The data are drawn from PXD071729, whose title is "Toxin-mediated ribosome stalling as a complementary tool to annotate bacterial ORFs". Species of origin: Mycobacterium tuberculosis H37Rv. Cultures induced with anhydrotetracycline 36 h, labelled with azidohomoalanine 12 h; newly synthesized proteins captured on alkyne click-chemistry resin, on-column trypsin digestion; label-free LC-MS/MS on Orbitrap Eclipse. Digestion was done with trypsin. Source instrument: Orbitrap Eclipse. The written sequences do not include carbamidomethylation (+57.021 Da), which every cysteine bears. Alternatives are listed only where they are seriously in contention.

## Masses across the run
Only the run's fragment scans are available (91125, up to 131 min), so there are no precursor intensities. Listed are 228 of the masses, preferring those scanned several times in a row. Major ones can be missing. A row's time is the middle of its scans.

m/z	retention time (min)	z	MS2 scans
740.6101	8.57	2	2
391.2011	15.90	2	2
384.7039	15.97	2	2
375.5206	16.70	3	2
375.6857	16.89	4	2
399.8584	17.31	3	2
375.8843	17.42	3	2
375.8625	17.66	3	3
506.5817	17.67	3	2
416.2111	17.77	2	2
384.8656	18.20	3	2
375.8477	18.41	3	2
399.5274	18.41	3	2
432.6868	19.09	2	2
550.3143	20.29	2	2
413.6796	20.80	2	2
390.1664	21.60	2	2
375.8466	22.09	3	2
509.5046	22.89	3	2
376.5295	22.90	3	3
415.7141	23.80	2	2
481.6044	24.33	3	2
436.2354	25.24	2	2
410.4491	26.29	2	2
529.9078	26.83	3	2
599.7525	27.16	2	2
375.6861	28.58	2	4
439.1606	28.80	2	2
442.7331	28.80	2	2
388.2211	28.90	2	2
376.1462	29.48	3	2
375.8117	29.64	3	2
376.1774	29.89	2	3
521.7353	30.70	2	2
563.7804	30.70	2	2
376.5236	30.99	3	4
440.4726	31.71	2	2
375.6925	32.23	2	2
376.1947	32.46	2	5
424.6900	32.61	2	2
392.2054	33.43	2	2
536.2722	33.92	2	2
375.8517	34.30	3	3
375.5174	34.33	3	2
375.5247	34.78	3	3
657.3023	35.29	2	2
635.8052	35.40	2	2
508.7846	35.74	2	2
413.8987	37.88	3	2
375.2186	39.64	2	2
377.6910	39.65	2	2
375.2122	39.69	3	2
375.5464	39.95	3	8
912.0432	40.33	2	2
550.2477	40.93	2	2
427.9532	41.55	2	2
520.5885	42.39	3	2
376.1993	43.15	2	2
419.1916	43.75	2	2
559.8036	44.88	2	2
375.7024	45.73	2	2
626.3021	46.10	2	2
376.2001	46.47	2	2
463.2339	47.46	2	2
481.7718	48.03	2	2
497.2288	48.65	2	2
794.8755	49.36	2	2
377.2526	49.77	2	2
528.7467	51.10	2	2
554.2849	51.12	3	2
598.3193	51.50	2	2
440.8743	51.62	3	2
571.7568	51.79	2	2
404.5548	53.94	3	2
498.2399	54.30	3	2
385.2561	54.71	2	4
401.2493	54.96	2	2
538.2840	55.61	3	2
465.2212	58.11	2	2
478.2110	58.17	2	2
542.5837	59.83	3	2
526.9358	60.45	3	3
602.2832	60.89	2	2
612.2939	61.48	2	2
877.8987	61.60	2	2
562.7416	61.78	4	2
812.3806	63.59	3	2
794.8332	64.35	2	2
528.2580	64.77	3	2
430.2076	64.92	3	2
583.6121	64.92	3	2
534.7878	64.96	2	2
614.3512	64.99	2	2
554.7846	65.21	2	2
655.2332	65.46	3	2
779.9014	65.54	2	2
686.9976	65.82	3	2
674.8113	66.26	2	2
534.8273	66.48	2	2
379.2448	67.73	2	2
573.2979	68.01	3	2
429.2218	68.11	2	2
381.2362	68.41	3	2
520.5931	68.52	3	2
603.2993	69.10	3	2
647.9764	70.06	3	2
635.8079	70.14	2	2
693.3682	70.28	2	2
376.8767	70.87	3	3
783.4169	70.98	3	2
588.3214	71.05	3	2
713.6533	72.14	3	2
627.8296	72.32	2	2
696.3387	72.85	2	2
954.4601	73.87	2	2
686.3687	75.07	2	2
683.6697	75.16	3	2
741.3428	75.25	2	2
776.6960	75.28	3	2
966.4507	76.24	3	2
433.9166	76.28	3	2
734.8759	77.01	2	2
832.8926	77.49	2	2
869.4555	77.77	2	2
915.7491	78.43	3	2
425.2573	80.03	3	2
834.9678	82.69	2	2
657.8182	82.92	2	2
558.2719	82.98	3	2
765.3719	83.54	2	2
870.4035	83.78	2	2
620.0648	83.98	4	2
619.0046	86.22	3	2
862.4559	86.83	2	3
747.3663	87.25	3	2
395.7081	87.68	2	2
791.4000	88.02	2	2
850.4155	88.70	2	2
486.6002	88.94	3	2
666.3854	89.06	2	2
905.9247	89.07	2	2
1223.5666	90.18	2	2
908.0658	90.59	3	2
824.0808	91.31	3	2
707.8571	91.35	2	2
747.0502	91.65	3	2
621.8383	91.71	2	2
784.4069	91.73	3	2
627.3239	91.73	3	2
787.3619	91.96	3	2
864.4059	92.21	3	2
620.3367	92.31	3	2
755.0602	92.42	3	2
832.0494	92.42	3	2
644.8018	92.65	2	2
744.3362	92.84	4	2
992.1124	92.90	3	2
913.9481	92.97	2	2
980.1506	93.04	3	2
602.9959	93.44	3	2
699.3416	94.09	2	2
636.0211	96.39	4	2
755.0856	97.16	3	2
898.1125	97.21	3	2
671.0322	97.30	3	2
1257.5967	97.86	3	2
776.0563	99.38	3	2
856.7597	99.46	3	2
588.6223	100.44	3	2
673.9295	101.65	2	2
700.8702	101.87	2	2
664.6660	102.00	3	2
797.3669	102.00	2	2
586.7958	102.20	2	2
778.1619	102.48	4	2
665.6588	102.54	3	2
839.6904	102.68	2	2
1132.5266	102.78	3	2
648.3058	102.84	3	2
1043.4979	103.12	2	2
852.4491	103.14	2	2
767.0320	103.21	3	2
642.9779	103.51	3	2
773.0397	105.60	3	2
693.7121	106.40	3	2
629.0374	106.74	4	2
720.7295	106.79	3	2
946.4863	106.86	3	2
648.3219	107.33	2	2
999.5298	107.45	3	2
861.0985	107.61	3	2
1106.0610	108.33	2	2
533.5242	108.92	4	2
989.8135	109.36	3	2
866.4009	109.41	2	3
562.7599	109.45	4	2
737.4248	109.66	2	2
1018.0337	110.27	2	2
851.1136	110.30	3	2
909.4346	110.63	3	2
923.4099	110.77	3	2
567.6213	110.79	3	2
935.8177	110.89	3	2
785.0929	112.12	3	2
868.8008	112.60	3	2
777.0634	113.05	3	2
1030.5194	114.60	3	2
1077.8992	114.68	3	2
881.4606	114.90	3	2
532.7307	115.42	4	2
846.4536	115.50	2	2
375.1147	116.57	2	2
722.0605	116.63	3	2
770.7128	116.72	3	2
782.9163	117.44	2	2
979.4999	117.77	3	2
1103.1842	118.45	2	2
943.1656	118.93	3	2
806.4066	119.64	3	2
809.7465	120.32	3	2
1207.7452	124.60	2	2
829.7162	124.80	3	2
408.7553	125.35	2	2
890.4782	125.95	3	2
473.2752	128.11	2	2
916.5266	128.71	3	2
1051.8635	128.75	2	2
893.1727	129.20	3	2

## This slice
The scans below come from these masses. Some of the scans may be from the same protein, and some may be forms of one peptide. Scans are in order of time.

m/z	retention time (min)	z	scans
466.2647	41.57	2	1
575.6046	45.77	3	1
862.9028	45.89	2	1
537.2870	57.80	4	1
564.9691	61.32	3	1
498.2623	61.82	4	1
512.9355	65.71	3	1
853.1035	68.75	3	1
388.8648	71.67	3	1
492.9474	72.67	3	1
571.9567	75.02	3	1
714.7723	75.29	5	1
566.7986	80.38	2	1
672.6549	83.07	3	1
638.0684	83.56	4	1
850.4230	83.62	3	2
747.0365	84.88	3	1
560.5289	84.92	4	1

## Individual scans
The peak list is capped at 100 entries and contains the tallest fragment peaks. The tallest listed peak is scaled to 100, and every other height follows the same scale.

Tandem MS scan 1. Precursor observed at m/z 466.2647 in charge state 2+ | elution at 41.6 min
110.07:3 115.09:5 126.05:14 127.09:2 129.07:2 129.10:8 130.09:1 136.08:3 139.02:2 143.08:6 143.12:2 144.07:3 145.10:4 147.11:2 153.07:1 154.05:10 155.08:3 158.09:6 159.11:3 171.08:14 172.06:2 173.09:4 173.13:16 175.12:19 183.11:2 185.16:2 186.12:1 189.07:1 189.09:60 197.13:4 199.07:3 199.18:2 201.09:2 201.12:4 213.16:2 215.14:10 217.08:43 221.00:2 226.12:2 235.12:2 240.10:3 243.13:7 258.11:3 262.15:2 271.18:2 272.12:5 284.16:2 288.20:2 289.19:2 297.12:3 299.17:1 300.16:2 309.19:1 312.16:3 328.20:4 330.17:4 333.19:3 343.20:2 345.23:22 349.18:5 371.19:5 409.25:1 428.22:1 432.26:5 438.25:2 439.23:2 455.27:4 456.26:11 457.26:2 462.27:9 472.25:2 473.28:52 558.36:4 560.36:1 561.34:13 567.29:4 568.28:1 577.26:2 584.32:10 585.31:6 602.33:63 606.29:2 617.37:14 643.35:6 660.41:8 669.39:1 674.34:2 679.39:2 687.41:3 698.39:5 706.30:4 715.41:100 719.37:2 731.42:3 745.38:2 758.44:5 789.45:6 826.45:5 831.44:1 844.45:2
Peptide candidates:
1) AAEVVLSSR, 0.90
From: Putative amidase AmiB2 (amiB2, P9WQ97)
Marked peaks: {"175.12": "y1", "262.15": "y2", "349.18": "y3", "462.27": "y4", "561.34": "y5", "660.41": "y6", "789.45": "y7", "143.08": "b2", "272.12": "b3", "371.19": "b4", "158.09": "y1-NH3", "115.09": "a2", "343.20": "a4", "457.26": "prec-H2O^2+"}

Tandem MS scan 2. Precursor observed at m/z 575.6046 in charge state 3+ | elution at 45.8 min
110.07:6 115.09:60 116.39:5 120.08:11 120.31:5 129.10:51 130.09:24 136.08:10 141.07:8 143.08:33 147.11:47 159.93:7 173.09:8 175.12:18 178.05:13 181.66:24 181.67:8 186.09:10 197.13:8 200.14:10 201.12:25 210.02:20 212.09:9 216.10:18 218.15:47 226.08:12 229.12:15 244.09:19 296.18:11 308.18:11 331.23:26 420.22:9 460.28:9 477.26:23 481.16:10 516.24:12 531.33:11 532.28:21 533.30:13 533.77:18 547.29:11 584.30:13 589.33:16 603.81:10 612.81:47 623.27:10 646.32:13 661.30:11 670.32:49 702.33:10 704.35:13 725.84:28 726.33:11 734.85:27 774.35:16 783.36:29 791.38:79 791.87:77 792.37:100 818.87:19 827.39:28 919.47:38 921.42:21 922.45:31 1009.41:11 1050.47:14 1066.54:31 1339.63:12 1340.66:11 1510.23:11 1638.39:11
Peptide candidates:
1) AANEDGTFKSDEELAK, 0.99
From: Putative thiosulfate sulfurtransferase (cysA1, P9WHF9)
Marked peaks: {"147.11": "y1", "218.15": "y2", "331.23": "y3", "460.28": "y4", "589.33": "y5", "704.35": "y6", "791.38": "y7", "919.47": "y8", "1066.54": "y9", "533.77": "y9^2+", "584.30": "y10^2+", "612.81": "y11^2+", "1339.63": "y12", "670.32": "y12^2+", "734.85": "y13^2+", "791.87": "y14^2+", "827.39": "y15^2+", "143.08": "b2", "129.10": "y1-H2O", "130.09": "y1-NH3", "200.14": "y2-H2O", "201.12": "y2-NH3", "774.35": "y7-NH3", "603.81": "y11-H2O^2+", "725.84": "y13-H2O^2+", "726.33": "y13-NH3^2+", "783.36": "y14-NH3^2+", "818.87": "y15-NH3^2+", "115.09": "a2", "186.09": "internal-AN", "216.10": "internal-NE-CO", "226.08": "internal-NE-H2O", "244.09": "internal-NE", "120.08": "imm. F", "792.37": "y14^2+ 13C"}

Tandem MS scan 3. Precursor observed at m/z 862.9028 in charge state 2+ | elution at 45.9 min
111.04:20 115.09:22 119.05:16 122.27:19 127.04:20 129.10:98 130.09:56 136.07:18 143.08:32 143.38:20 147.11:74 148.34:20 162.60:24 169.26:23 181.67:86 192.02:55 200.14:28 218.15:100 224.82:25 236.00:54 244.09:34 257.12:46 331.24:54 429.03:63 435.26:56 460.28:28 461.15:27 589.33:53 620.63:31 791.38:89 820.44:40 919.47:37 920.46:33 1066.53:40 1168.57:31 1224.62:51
Same neutral mass as scan 2, at another charge and at about the same time. Shared peaks include scan 2's y1, y2, y3, y4, y5, y7, y8 and y9.
Peptide candidates:
1) AANEDGTFKSDEELAK, 0.99
From: Putative thiosulfate sulfurtransferase (cysA1, P9WHF9)
Marked peaks: {"147.11": "y1", "218.15": "y2", "331.24": "y3", "460.28": "y4", "589.33": "y5", "791.38": "y7", "919.47": "y8", "1066.53": "y9", "1224.62": "y11", "143.08": "b2", "257.12": "b3", "129.10": "y1-H2O", "130.09": "y1-NH3", "200.14": "y2-H2O", "115.09": "a2", "244.09": "internal-NE", "461.15": "internal-SDEE"}

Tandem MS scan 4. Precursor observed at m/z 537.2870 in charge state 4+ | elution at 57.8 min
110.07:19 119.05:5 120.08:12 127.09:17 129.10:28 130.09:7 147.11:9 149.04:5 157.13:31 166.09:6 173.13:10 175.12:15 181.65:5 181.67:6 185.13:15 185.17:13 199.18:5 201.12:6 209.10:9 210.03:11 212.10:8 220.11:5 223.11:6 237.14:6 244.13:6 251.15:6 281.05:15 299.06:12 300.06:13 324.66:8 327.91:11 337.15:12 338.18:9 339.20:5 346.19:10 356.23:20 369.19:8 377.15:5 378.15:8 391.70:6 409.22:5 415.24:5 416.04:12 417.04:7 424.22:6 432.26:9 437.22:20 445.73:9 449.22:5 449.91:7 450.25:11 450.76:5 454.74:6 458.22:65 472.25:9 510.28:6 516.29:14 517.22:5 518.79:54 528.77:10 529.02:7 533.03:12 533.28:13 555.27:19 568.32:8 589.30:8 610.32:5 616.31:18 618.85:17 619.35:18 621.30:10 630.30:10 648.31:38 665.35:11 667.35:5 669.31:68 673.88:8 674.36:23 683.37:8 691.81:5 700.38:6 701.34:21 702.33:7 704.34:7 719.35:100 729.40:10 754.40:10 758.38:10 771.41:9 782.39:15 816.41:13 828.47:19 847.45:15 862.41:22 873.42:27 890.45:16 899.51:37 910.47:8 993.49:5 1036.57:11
Peptide candidates:
1) RWDPNIQTVHAVTRPGGNK, 0.99
From: Large ribosomal subunit protein bL28C (rpmB3, P0DV54)
Marked peaks: {"147.11": "y1", "472.25": "y5", "729.40": "y7", "828.47": "y8", "899.51": "y9", "450.25": "y9^2+", "1036.57": "y10", "518.79": "y10^2+", "346.19": "y10^3+", "568.32": "y11^2+", "618.85": "y12^2+", "458.22": "b3", "555.27": "b4", "669.31": "b5", "782.39": "b6", "391.70": "b6^2+", "910.47": "b7", "610.32": "b16^3+", "667.35": "b18^3+", "129.10": "y1-H2O", "130.09": "y1-NH3", "244.13": "y2-NH3", "510.28": "y10-NH3^2+", "673.88": "y13-H2O^2+", "674.36": "y13-NH3^2+", "993.49": "b8-H2O", "754.40": "a6", "533.03": "prec-NH3^4+", "212.10": "internal-PGG", "338.18": "internal-TVH", "409.22": "internal-TVHA", "110.07": "imm. H", "533.28": "prec-NH3^4+ 13C", "619.35": "y12^2+ 13C"}

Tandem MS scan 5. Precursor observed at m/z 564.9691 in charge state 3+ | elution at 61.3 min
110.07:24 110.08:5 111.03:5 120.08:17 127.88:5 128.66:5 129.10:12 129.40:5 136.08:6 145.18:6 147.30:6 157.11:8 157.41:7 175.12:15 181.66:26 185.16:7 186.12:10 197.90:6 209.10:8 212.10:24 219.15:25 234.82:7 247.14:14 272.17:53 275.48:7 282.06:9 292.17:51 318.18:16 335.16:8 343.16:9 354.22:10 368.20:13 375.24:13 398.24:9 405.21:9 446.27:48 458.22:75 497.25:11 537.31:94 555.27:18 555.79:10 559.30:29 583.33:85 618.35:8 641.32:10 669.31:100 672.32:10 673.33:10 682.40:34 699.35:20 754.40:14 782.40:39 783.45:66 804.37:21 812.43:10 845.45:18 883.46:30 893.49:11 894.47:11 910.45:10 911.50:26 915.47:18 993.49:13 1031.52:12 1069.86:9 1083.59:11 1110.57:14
Relative to scan 4, the neutral mass is about 453.23 Da lighter. Recurring here: that scan's b3, b4, b5, b6 and b7. Shifted by that mass, divided by the ion's charge: that scan's y8 to 375.24 (y3 here), y9 to 446.27 (y4 here), y10 to 583.33 (y5 here), y10^2+ to 292.17 (y5^2+ here).
Peptide candidates:
1) RWDPNIQTVHAVTR, 0.99
From: Large ribosomal subunit protein bL28C (rpmB3, P0DV54)
Marked peaks: {"175.12": "y1", "375.24": "y3", "446.27": "y4", "583.33": "y5", "292.17": "y5^2+", "682.40": "y6", "783.45": "y7", "911.50": "y8", "618.35": "y11^2+", "458.22": "b3", "555.27": "b4", "669.31": "b5", "335.16": "b5^2+", "782.40": "b6", "910.45": "b7", "1110.57": "b9", "555.79": "b9^2+", "157.11": "y1-H2O", "893.49": "y8-H2O", "993.49": "b8-H2O", "497.25": "b8-H2O^2+", "754.40": "a6", "559.30": "prec-NH3^3+", "209.10": "internal-HA", "212.10": "internal-PN", "110.07": "imm. H"}

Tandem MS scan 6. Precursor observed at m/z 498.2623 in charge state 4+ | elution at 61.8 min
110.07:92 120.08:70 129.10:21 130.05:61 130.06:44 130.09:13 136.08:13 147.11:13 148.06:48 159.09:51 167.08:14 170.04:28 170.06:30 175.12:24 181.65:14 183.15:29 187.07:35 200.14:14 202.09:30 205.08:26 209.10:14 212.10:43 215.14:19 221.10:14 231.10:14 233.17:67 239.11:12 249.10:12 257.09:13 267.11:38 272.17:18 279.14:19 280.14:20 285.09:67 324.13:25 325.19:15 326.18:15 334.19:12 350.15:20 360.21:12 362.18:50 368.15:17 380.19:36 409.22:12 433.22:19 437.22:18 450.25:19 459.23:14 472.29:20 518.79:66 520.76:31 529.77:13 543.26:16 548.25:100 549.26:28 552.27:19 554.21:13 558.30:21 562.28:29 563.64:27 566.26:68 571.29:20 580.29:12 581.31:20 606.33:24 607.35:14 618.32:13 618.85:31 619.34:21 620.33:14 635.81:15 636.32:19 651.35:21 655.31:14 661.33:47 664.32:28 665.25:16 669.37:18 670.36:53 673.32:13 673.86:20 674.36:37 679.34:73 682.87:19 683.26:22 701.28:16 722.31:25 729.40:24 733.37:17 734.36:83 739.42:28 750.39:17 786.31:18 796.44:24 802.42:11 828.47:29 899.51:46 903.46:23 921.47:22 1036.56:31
Against scan 4, this peptide measures about 156.10 Da lighter. The peaks in common include scan 4's y1, y7, y8, y9, y10, y10^2+ and y12^2+. Shifted by that mass, divided by the ion's charge: scan 4's b16^3+ to 558.30 (b15^3+ here).
Peptide candidates:
1) WDPNIQTVHAVTRPGGNK, 0.99
From: Large ribosomal subunit protein bL28C (rpmB3, P0DV54)
Marked peaks: {"147.11": "y1", "729.40": "y7", "828.47": "y8", "899.51": "y9", "1036.56": "y10", "518.79": "y10^2+", "618.85": "y12^2+", "682.87": "y13^2+", "739.42": "y14^2+", "796.44": "y15^2+", "563.64": "y16^3+", "558.30": "b15^3+", "129.10": "y1-H2O", "130.09": "y1-NH3", "673.86": "y13-H2O^2+", "674.36": "y13-NH3^2+", "212.10": "internal-PGG", "325.19": "internal-PNI", "409.22": "internal-TVHA", "110.07": "imm. H", "159.09": "imm. W"}

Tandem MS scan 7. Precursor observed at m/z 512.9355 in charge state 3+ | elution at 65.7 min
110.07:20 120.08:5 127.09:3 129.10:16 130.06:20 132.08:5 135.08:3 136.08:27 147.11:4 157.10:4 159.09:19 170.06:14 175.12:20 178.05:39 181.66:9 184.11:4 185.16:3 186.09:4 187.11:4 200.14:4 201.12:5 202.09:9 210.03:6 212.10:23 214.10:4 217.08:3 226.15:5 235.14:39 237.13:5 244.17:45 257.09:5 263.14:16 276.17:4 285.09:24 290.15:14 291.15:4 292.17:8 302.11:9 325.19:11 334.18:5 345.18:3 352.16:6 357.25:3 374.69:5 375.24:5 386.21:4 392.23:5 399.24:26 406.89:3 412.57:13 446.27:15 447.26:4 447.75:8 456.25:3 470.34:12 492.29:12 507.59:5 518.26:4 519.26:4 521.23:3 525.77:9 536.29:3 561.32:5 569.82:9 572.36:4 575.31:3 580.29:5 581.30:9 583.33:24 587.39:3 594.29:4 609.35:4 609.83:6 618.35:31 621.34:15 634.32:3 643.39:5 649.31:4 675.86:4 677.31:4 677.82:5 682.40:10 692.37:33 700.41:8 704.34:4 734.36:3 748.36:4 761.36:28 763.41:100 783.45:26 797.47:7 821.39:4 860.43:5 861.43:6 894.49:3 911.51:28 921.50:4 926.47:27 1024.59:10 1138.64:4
Relative to scan 5, this peptide measures about 156.10 Da lighter. Shared peaks include that scan's y3, y4, y5, y5^2+, y6, y7, y8 and y11^2+. Shifted by that mass: that scan's b3 to 302.11 (b2 here).
Peptide candidates:
1) WDPNIQTVHAVTR, 0.99
From: Large ribosomal subunit protein bL28C (rpmB3, P0DV54)
Marked peaks: {"175.12": "y1", "276.17": "y2", "375.24": "y3", "446.27": "y4", "583.33": "y5", "292.17": "y5^2+", "682.40": "y6", "783.45": "y7", "392.23": "y7^2+", "911.51": "y8", "456.25": "y8^2+", "1024.59": "y9", "1138.64": "y10", "569.82": "y10^2+", "618.35": "y11^2+", "412.57": "y11^3+", "675.86": "y12^2+", "302.11": "b2", "894.49": "y8-NH3", "447.75": "y8-NH3^2+", "609.35": "y11-H2O^2+", "609.83": "y11-NH3^2+", "325.19": "internal-PNI", "110.07": "imm. H", "159.09": "imm. W"}

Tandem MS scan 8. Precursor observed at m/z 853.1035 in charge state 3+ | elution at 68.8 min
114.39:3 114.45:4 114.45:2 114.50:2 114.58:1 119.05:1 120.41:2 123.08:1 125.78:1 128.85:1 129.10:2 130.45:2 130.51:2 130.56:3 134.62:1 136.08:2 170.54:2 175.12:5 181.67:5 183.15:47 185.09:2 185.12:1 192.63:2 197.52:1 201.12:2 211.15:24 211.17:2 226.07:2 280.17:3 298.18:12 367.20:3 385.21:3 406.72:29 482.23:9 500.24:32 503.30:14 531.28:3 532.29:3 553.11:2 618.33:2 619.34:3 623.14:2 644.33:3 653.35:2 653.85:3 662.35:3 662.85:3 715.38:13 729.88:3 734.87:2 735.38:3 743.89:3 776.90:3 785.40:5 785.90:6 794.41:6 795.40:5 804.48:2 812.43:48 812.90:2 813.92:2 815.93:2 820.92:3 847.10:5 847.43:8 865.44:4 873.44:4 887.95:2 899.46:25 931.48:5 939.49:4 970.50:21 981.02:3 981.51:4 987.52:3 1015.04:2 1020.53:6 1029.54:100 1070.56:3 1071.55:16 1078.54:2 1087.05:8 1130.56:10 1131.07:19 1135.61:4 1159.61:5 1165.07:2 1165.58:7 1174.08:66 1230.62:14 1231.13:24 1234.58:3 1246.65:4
Peptide candidates:
1) PLSSDPVSRPVTSYTASPPDNTIR, 0.99
From: Putative thiosulfate sulfurtransferase (cysA1, P9WHF9)
Marked peaks: {"175.12": "y1", "503.30": "y4", "618.33": "y5", "715.38": "y6", "812.43": "y7", "406.72": "y7^2+", "899.46": "y8", "970.50": "y9", "1071.55": "y10", "887.95": "y16^2+", "931.48": "y17^2+", "981.02": "y18^2+", "1029.54": "y19^2+", "1087.05": "y20^2+", "1130.56": "y21^2+", "1174.08": "y22^2+", "1230.62": "y23^2+", "211.15": "b2", "298.18": "b3", "385.21": "b4", "500.24": "b5", "939.49": "b9", "1135.61": "b11", "662.35": "b13^2+", "743.89": "b14^2+", "794.41": "b15^2+", "873.44": "b17^2+", "795.40": "y7-NH3", "1020.53": "y19-H2O^2+", "1078.54": "y20-NH3^2+", "1165.07": "y22-H2O^2+", "1165.58": "y22-NH3^2+", "280.17": "b3-H2O", "367.20": "b4-H2O", "482.23": "b5-H2O", "653.35": "b13-H2O^2+", "734.87": "b14-H2O^2+", "735.38": "b14-NH3^2+", "785.40": "b15-H2O^2+", "785.90": "b15-NH3^2+", "820.92": "b16-H2O^2+", "183.15": "a2", "847.10": "prec-H2O^3+", "847.43": "prec-NH3^3+", "185.09": "internal-SP", "201.12": "internal-LS", "136.08": "imm. Y", "653.85": "b13-H2O^2+ 13C", "662.85": "b13^2+ 13C", "1131.07": "y21^2+ 13C", "1231.13": "y23^2+ 13C"}

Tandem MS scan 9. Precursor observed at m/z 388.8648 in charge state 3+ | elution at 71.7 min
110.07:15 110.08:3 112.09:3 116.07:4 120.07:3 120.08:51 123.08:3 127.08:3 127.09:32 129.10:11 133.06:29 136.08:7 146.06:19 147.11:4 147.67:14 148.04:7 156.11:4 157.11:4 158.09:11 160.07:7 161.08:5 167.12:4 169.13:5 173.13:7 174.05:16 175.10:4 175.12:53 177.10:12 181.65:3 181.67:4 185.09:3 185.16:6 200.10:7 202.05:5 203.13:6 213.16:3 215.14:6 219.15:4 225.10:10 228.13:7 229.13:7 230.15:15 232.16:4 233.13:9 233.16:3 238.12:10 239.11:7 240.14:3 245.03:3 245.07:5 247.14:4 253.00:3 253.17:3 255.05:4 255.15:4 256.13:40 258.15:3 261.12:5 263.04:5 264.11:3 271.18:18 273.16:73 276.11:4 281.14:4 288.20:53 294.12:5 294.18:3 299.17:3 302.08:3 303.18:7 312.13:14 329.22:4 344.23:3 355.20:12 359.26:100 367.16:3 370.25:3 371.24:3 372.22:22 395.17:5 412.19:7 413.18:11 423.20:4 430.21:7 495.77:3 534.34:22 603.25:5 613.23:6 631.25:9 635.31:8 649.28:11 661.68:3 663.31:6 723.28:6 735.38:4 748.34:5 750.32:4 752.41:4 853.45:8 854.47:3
Peptide candidates:
1) SSHTW[Dioxidation]FVLR, 0.90
From: Putative thiosulfate sulfurtransferase (cysA1, P9WHF9)
Marked peaks: {"175.12": "y1", "288.20": "y2", "534.34": "y4", "752.41": "y5", "853.45": "y6", "312.13": "b3", "413.18": "b4", "631.25": "b5", "157.11": "y1-H2O", "158.09": "y1-NH3", "271.18": "y2-NH3", "370.25": "y3-NH3", "735.38": "y5-NH3", "294.12": "b3-H2O", "395.17": "b4-H2O", "613.23": "b5-H2O", "603.25": "a5", "110.07": "imm. H", "112.09": "imm. R-NH3", "120.08": "imm. F"}

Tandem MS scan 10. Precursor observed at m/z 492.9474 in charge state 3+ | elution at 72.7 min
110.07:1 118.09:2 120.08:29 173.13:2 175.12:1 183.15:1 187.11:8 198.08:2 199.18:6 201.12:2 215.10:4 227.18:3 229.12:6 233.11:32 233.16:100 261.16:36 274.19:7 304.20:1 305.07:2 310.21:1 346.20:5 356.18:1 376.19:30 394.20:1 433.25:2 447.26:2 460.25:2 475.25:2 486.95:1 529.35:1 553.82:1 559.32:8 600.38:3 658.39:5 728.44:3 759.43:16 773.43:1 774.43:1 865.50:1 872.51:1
Peptide candidates:
1) QELAAVHQAGALLR, 0.90
From: Putative amidase AmiB2 (amiB2, P9WQ97)
Marked peaks: {"175.12": "y1", "529.35": "y5", "600.38": "y6", "728.44": "y7", "865.50": "y8", "433.25": "y8^2+", "553.82": "y11^2+", "486.95": "prec-H2O^3+", "110.07": "imm. H"}
Looks chimeric with: LLTVVADVR/2 at m/z 493.31, with b2 227.18, y2 274.19, y4 460.25, y5 559.32, y6 658.39, y7 759.43, y8 872.51

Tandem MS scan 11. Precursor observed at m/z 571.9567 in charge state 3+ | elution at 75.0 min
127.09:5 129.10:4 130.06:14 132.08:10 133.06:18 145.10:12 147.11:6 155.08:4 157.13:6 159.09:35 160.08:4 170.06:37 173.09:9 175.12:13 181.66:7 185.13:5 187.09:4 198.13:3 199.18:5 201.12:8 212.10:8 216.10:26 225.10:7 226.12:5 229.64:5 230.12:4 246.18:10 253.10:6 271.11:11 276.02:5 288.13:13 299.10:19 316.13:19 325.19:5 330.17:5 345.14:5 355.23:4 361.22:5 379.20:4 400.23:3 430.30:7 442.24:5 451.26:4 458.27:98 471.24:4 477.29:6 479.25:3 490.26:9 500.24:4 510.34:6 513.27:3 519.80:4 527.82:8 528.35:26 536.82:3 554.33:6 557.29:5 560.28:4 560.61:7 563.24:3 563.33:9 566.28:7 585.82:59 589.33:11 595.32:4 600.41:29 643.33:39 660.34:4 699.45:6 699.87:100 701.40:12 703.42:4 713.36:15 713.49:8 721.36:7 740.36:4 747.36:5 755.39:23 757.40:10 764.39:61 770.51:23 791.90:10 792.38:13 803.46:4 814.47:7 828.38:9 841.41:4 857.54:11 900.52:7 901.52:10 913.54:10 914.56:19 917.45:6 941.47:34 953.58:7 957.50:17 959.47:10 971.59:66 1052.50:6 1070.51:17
Peptide candidates:
1) WELDGRPLSSDPVSR, 0.99
From: Putative thiosulfate sulfurtransferase (cysA1, P9WHF9)
Marked peaks: {"175.12": "y1", "361.22": "y3", "458.27": "y4", "229.64": "y4^2+", "747.36": "y7", "957.50": "y9", "479.25": "y9^2+", "585.82": "y11^2+", "643.33": "y12^2+", "699.87": "y13^2+", "764.39": "y14^2+", "316.13": "b2", "755.39": "y14-H2O^2+", "288.13": "a2", "566.28": "prec-NH3^3+", "442.24": "internal-LDGR", "159.09": "imm. W"}

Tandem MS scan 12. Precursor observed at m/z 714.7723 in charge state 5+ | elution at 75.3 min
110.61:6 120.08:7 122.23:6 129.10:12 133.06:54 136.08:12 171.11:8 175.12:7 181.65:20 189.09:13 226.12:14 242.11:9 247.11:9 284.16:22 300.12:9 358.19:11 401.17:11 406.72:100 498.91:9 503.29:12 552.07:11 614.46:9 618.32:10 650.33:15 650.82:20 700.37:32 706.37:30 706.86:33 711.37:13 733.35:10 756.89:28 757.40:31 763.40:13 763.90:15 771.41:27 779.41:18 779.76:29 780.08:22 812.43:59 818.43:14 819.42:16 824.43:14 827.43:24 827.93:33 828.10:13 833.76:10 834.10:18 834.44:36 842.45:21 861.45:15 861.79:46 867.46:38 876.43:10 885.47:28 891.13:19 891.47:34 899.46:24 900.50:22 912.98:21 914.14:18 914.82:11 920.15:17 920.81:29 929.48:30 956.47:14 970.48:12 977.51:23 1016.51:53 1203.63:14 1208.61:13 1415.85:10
Compared with scan 8, the neutral mass is about 1012.54 Da heavier. The peaks in common include that scan's y1, y4, y5, y7, y7^2+, y8 and y9.
Peptide candidates:
1) KKWELDGRPLSSDPVSRPVTSYTASPPDNTIR, 0.90
From: Putative thiosulfate sulfurtransferase (cysA1, P9WHF9)
Marked peaks: {"175.12": "y1", "503.29": "y4", "618.32": "y5", "358.19": "y6^2+", "812.43": "y7", "406.72": "y7^2+", "899.46": "y8", "970.48": "y9", "129.10": "b2^2+", "756.89": "b13^2+", "779.41": "b21^3+", "833.76": "b22^3+", "867.46": "b23^3+", "891.13": "b24^3+", "920.15": "b25^3+", "711.37": "prec-NH3^5+", "284.16": "internal-PVS", "300.12": "internal-SDP", "136.08": "imm. Y", "779.76": "b21^3+ 13C", "834.10": "b22^3+ 13C", "834.44": "b22^3+ 13C2", "891.47": "b24^3+ 13C"}

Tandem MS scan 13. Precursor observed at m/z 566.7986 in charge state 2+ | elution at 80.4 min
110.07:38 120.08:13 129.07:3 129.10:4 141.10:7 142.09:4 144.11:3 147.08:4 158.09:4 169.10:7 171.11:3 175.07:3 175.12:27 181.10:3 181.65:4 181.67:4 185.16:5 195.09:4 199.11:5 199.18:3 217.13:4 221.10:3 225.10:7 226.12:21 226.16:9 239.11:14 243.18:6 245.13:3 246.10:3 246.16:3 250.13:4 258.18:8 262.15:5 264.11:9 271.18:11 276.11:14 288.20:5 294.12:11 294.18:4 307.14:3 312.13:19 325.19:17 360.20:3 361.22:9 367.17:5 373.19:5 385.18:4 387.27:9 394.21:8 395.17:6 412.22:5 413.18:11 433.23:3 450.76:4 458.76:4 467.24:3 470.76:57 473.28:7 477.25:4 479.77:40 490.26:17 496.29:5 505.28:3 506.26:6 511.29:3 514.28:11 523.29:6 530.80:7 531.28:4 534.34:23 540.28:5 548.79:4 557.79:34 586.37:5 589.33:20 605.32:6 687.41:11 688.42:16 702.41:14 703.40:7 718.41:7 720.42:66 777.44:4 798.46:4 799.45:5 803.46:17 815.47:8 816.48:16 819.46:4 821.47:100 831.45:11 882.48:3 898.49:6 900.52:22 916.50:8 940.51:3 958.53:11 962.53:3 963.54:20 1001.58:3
Against scan 9, the neutral mass is about 31.99 Da lighter. Recurring here: scan 9's b3, b4, y1, y2 and y4. Moved by the same mass: scan 9's y5 to 720.42, y6 to 821.47.
Peptide candidates:
1) SSHTWFVLR, 0.99
From: Putative thiosulfate sulfurtransferase (cysA1, P9WHF9)
Marked peaks: {"175.12": "y1", "288.20": "y2", "387.27": "y3", "534.34": "y4", "720.42": "y5", "821.47": "y6", "958.53": "y7", "479.77": "y7^2+", "523.29": "y8^2+", "175.07": "b2", "312.13": "b3", "413.18": "b4", "158.09": "y1-NH3", "271.18": "y2-NH3", "703.40": "y5-NH3", "803.46": "y6-H2O", "940.51": "y7-H2O", "470.76": "y7-H2O^2+", "514.28": "y8-H2O^2+", "294.12": "b3-H2O", "395.17": "b4-H2O", "147.08": "a2", "385.18": "a4", "557.79": "prec-H2O^2+", "221.10": "internal-HT-H2O", "225.10": "internal-SH", "239.11": "internal-HT", "433.23": "internal-WFV", "110.07": "imm. H", "120.08": "imm. F"}
Looks chimeric with: APFQTLLANR/2 at m/z 565.82, with b2 169.10, y3 360.20, y4 473.28, y5 586.37, y6 687.41, y7 815.47

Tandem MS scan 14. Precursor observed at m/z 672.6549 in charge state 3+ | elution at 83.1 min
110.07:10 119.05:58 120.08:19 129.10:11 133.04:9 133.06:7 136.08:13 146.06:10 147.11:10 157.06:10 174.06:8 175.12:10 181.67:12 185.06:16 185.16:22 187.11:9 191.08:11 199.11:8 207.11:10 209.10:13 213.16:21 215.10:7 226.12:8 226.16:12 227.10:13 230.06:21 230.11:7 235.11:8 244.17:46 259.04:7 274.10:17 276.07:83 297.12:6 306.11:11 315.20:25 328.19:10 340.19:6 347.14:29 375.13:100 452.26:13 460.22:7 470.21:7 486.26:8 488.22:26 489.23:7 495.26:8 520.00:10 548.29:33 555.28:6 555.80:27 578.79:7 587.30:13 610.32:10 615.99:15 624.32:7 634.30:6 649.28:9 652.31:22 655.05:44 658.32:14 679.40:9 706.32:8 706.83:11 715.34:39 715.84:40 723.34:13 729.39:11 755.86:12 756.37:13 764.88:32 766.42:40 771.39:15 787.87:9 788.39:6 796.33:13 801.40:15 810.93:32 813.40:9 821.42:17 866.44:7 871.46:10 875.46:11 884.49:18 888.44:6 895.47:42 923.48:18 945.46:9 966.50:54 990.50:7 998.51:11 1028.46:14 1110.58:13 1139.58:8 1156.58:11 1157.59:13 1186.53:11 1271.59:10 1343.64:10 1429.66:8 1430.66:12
Peptide candidates:
1) CDVLVSADW[Trp->Kynurenin]AESNLHAPK, 0.90
From: Putative thiosulfate sulfurtransferase (cysA1, P9WHF9)
Marked peaks: {"147.11": "y1", "244.17": "y2", "315.20": "y3", "452.26": "y4", "679.40": "y6", "766.42": "y7", "895.47": "y8", "966.50": "y9", "1156.58": "y10", "578.79": "y10^2+", "1271.59": "y11", "1429.66": "y13", "715.34": "y13^2+", "764.88": "y14^2+", "821.42": "y15^2+", "276.07": "b2", "375.13": "b3", "488.22": "b4", "587.30": "b5", "129.10": "y1-H2O", "226.16": "y2-H2O", "706.83": "y13-NH3^2+", "755.86": "y14-H2O^2+", "756.37": "y14-NH3^2+", "470.21": "b4-H2O", "133.04": "a1", "347.14": "a3", "460.22": "a4", "185.16": "internal-VL-CO", "187.11": "internal-VS", "209.10": "internal-HA", "213.16": "internal-VL", "215.10": "internal-DV", "274.10": "internal-SAD", "306.11": "internal-DW[Trp->Kynurenin]", "328.19": "internal-DVL", "110.07": "imm. H", "715.84": "y13^2+ 13C", "1157.59": "y10 13C", "1430.66": "y13 13C"}

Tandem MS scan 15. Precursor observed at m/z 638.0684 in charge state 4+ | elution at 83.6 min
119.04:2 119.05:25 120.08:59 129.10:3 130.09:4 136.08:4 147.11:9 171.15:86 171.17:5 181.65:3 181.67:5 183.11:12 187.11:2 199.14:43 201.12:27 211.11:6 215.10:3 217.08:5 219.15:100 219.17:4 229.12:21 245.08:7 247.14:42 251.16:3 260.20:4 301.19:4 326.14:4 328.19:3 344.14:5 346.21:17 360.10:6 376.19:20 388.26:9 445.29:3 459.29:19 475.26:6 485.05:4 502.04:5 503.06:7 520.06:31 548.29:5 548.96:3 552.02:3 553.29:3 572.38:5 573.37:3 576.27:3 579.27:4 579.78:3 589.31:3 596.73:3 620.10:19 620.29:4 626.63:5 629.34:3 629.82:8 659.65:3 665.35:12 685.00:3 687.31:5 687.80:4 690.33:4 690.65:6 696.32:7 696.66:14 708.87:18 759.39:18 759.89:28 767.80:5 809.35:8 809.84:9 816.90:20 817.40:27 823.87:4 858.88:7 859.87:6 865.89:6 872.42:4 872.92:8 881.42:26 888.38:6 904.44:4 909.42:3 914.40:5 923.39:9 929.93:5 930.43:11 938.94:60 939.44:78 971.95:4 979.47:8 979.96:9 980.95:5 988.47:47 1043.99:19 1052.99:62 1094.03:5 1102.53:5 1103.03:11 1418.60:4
Peptide candidates:
1) VVFVEVDEDTSAYDRDHIAGAIK, 0.99
From: Putative thiosulfate sulfurtransferase (cysA1, P9WHF9)
Marked peaks: {"147.11": "y1", "260.20": "y2", "388.26": "y4", "459.29": "y5", "572.38": "y6", "548.29": "y10^2+", "629.82": "y11^2+", "665.35": "y12^2+", "708.87": "y13^2+", "759.39": "y14^2+", "816.90": "y15^2+", "881.42": "y16^2+", "938.94": "y17^2+", "988.47": "y18^2+", "1052.99": "y19^2+", "1102.53": "y20^2+", "817.40": "y22^3+", "199.14": "b2", "346.21": "b3", "129.10": "y1-H2O", "130.09": "y1-NH3", "872.42": "y16-H2O^2+", "872.92": "y16-NH3^2+", "929.93": "y17-H2O^2+", "930.43": "y17-NH3^2+", "979.47": "y18-H2O^2+", "979.96": "y18-NH3^2+", "1043.99": "y19-H2O^2+", "171.15": "a2", "187.11": "internal-VD-CO", "201.12": "internal-VE-CO", "211.11": "internal-VE-H2O", "215.10": "internal-VD", "217.08": "internal-DT", "219.15": "internal-VF-CO", "229.12": "internal-VE", "245.08": "internal-DE", "247.14": "internal-VF", "326.14": "internal-EVD-H2O", "328.19": "internal-VEV", "344.14": "internal-EVD", "360.10": "internal-DED", "376.19": "internal-FVE", "475.26": "internal-VFVE", "120.08": "imm. F", "136.08": "imm. Y", "759.89": "y14^2+ 13C", "939.44": "y17^2+ 13C", "1103.03": "y20^2+ 13C"}

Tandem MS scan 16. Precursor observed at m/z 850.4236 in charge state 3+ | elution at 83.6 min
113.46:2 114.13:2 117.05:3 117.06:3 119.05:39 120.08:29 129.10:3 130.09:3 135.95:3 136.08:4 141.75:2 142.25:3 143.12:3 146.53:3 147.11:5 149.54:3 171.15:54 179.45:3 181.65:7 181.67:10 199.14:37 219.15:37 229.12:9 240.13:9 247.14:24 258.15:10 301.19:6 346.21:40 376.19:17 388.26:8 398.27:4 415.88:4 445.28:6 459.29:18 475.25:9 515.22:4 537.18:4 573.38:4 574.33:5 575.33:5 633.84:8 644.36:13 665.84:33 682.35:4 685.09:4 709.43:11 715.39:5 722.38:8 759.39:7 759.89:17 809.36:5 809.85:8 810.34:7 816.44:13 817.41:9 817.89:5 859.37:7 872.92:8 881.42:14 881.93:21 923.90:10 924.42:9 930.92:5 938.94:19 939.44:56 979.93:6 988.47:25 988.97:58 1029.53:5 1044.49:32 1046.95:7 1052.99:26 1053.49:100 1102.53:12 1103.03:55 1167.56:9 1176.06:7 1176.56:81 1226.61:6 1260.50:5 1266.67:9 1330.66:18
The same neutral mass as scan 15, at another charge and at about the same time. Shared peaks include scan 15's y4, y5, y14^2+, y16^2+, y17^2+, y18^2+, y19^2+ and y20^2+.
Peptide candidates:
1) VVFVEVDEDTSAYDRDHIAGAIK, 0.99
From: Putative thiosulfate sulfurtransferase (cysA1, P9WHF9)
Marked peaks: {"147.11": "y1", "388.26": "y4", "459.29": "y5", "709.43": "y7", "759.39": "y14^2+", "881.42": "y16^2+", "938.94": "y17^2+", "988.47": "y18^2+", "1052.99": "y19^2+", "1102.53": "y20^2+", "1176.06": "y21^2+", "199.14": "b2", "346.21": "b3", "445.28": "b4", "574.33": "b5", "129.10": "y1-H2O", "130.09": "y1-NH3", "872.92": "y16-NH3^2+", "1044.49": "y19-NH3^2+", "1167.56": "y21-NH3^2+", "171.15": "a2", "376.19": "internal-FVE", "475.25": "internal-VFVE", "120.08": "imm. F", "136.08": "imm. Y", "881.93": "y16^2+ 13C", "988.97": "y18^2+ 13C"}
Looks chimeric with: GISLPGM[Oxidation]NVTAPALSEK/2 at m/z 850.95, with b3 258.15, y6 644.36, y8 816.44, y13 1330.66

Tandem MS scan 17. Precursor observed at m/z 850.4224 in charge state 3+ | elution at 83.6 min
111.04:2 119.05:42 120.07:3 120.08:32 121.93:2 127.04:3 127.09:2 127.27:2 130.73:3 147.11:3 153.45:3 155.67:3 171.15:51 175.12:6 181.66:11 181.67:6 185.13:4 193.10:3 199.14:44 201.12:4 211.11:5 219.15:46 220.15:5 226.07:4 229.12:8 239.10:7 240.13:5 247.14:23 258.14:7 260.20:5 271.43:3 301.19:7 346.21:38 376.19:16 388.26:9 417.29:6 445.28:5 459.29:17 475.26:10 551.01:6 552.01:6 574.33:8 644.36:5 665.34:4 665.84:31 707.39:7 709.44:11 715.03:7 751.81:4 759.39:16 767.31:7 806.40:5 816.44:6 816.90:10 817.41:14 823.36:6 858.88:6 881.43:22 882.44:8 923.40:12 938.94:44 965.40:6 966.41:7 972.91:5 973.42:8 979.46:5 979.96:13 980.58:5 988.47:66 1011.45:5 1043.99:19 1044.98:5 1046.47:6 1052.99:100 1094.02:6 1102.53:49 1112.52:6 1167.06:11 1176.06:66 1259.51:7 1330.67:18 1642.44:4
The same neutral mass as scan 15, at another charge and at about the same time. Recurring here: that scan's y14^2+, y15^2+, y16^2+, y17^2+, y18^2+, y19^2+, y20^2+ and y22^3+.
Peptide candidates:
1) VVFVEVDEDTSAYDRDHIAGAIK, 0.99
From: Putative thiosulfate sulfurtransferase (cysA1, P9WHF9)
Marked peaks: {"147.11": "y1", "260.20": "y2", "388.26": "y4", "459.29": "y5", "709.44": "y7", "759.39": "y14^2+", "816.90": "y15^2+", "881.43": "y16^2+", "938.94": "y17^2+", "988.47": "y18^2+", "1052.99": "y19^2+", "1102.53": "y20^2+", "1176.06": "y21^2+", "817.41": "y22^3+", "199.14": "b2", "346.21": "b3", "445.28": "b4", "574.33": "b5", "979.46": "y18-H2O^2+", "979.96": "y18-NH3^2+", "1043.99": "y19-H2O^2+", "1094.02": "y20-NH3^2+", "1167.06": "y21-H2O^2+", "171.15": "a2", "417.29": "a4", "201.12": "internal-VE-CO", "211.11": "internal-VE-H2O", "219.15": "internal-VF-CO", "229.12": "internal-VE", "247.14": "internal-VF", "376.19": "internal-FVE", "475.26": "internal-VFVE", "120.08": "imm. F", "220.15": "internal-VF-CO 13C"}
Looks chimeric with: GISLPGM[Oxidation]NVTAPALSEK/2 at m/z 850.95, with b3 258.14, y6 644.36, y8 816.44, y13 1330.67

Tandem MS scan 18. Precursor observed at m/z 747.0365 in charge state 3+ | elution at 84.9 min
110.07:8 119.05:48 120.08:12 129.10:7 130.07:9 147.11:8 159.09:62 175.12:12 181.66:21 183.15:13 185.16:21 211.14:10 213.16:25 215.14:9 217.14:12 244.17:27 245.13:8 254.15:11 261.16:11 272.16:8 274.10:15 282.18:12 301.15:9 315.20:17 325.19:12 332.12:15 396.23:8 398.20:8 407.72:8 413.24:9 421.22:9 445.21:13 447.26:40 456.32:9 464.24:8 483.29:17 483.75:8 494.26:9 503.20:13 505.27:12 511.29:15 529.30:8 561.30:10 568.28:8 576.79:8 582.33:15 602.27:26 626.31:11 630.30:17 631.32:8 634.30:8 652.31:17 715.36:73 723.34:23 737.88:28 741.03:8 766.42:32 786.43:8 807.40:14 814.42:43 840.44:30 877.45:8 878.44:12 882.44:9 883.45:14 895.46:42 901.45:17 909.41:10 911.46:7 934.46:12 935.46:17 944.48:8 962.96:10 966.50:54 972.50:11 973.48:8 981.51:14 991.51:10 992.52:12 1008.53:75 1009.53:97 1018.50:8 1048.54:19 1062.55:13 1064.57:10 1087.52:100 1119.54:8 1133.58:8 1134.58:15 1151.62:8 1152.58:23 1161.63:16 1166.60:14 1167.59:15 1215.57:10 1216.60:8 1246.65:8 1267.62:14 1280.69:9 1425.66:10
Compared with scan 14, this peptide measures about 223.14 Da heavier. The peaks in common include that scan's y1, y2, y3, y7, y8 and y9.
Peptide candidates:
1) ARCDVLVSADWAESNLHAPK, 0.99
From: Putative thiosulfate sulfurtransferase (cysA1, P9WHF9)
Marked peaks: {"147.11": "y1", "244.17": "y2", "315.20": "y3", "766.42": "y7", "895.46": "y8", "966.50": "y9", "483.75": "y9^2+", "1152.58": "y10", "576.79": "y10^2+", "1267.62": "y11", "634.30": "y11^2+", "1425.66": "y13", "503.20": "b4", "602.27": "b5", "715.36": "b6", "814.42": "b7", "407.72": "b7^2+", "901.45": "b8", "972.50": "b9", "1087.52": "b10", "962.96": "b17^2+", "129.10": "y1-H2O", "877.45": "y8-H2O", "878.44": "y8-NH3", "1134.58": "y10-H2O", "568.28": "y10-NH3^2+", "883.45": "b8-H2O", "786.43": "a7", "741.03": "prec-H2O^3+", "274.10": "internal-SAD", "110.07": "imm. H", "159.09": "imm. W"}
Looks chimeric with: LVLGTPAPLPCTPR/2 at m/z 746.42, with y1 175.12, b2 213.16, y5 630.30, y7 840.44, y9 1008.53, y11 1166.60

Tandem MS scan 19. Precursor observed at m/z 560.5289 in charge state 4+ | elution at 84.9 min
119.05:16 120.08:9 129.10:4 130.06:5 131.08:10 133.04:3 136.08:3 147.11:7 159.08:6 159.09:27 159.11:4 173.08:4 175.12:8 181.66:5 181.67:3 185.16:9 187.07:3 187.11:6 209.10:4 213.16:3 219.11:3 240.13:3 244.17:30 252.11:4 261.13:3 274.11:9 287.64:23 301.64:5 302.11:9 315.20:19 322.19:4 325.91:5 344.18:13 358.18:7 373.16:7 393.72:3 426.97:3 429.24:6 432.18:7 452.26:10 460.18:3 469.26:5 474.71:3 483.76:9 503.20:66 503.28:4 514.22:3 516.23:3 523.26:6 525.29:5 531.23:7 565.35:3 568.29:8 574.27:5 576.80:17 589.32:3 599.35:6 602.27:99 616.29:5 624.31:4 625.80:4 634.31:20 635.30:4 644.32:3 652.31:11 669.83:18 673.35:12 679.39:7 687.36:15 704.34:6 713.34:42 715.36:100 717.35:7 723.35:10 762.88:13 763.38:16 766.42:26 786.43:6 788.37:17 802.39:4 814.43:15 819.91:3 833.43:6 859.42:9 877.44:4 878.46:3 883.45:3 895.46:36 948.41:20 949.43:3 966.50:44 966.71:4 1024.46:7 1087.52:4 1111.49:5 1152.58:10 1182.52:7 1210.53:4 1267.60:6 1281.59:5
Same neutral mass as scan 18, in a different charge state and at about the same time. Shared peaks include that scan's y7, y8, y9, y9^2+, y10, y10^2+, y11 and y11^2+.
Peptide candidates:
1) ARCDVLVSADWAESNLHAPK, 0.99
From: Putative thiosulfate sulfurtransferase (cysA1, P9WHF9)
Marked peaks: {"147.11": "y1", "244.17": "y2", "315.20": "y3", "452.26": "y4", "565.35": "y5", "679.39": "y6", "766.42": "y7", "895.46": "y8", "966.50": "y9", "483.76": "y9^2+", "1152.58": "y10", "576.80": "y10^2+", "1267.60": "y11", "634.31": "y11^2+", "669.83": "y12^2+", "713.34": "y13^2+", "762.88": "y14^2+", "503.20": "b4", "252.11": "b4^2+", "602.27": "b5", "301.64": "b5^2+", "715.36": "b6", "358.18": "b6^2+", "814.43": "b7", "1087.52": "b10", "129.10": "y1-H2O", "568.29": "y10-NH3^2+", "625.80": "y11-NH3^2+", "704.34": "y13-H2O^2+", "883.45": "b8-H2O", "687.36": "a6", "786.43": "a7", "131.08": "internal-SA-CO", "159.08": "internal-SA", "159.11": "internal-VS-CO", "185.16": "internal-VL-CO", "187.07": "internal-AD", "187.11": "internal-VS", "209.10": "internal-HA", "213.16": "internal-VL", "302.11": "internal-DW", "322.19": "internal-LHA", "460.18": "internal-SADW", "133.04": "imm. C(cam)", "159.09": "imm. W", "763.38": "y14^2+ 13C"}

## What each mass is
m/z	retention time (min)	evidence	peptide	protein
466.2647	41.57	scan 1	AAEVVLSSR	amiB2
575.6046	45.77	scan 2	AANEDGTFKSDEELAK	cysA1
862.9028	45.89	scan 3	AANEDGTFKSDEELAK	cysA1
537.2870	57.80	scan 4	RWDPNIQTVHAVTRPGGNK	rpmB3
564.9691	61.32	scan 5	RWDPNIQTVHAVTR	rpmB3
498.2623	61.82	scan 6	WDPNIQTVHAVTRPGGNK	rpmB3
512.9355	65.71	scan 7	WDPNIQTVHAVTR	rpmB3
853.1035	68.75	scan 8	PLSSDPVSRPVTSYTASPPDNTIR	cysA1
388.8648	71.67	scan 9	SSHTW[Dioxidation]FVLR	cysA1
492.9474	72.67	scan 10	QELAAVHQAGALLR	amiB2
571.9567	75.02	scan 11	WELDGRPLSSDPVSR	cysA1
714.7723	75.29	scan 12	KKWELDGRPLSSDPVSRPVTSYTASPPDNTIR	cysA1
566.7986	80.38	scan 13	SSHTWFVLR	cysA1
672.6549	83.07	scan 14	CDVLVSADW[Trp->Kynurenin]AESNLHAPK	cysA1
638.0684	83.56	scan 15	VVFVEVDEDTSAYDRDHIAGAIK	cysA1
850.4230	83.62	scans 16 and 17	VVFVEVDEDTSAYDRDHIAGAIK	cysA1
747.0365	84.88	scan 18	ARCDVLVSADWAESNLHAPK	cysA1
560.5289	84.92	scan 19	ARCDVLVSADWAESNLHAPK	cysA1

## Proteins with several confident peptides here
- Scans 1 and 10: 2 peptides of Putative amidase AmiB2 (amiB2, P9WQ97). These scans cover residues 271-284 and 350-358 of its 462 residues.
- Scans 2, 3, 8, 9, 11, 12, 13, 14, 15, 16, 17, 18 and 19: 8 peptides of Putative thiosulfate sulfurtransferase (cysA1, P9WHF9). These scans cover residues 2-44, 114-145, 201-216 and 239-247 of its 277 residues.
- Scans 4, 5, 6 and 7: 4 peptides of Large ribosomal subunit protein bL28C (rpmB3, P0DV54). These scans cover residues 28-46 of its 64 residues.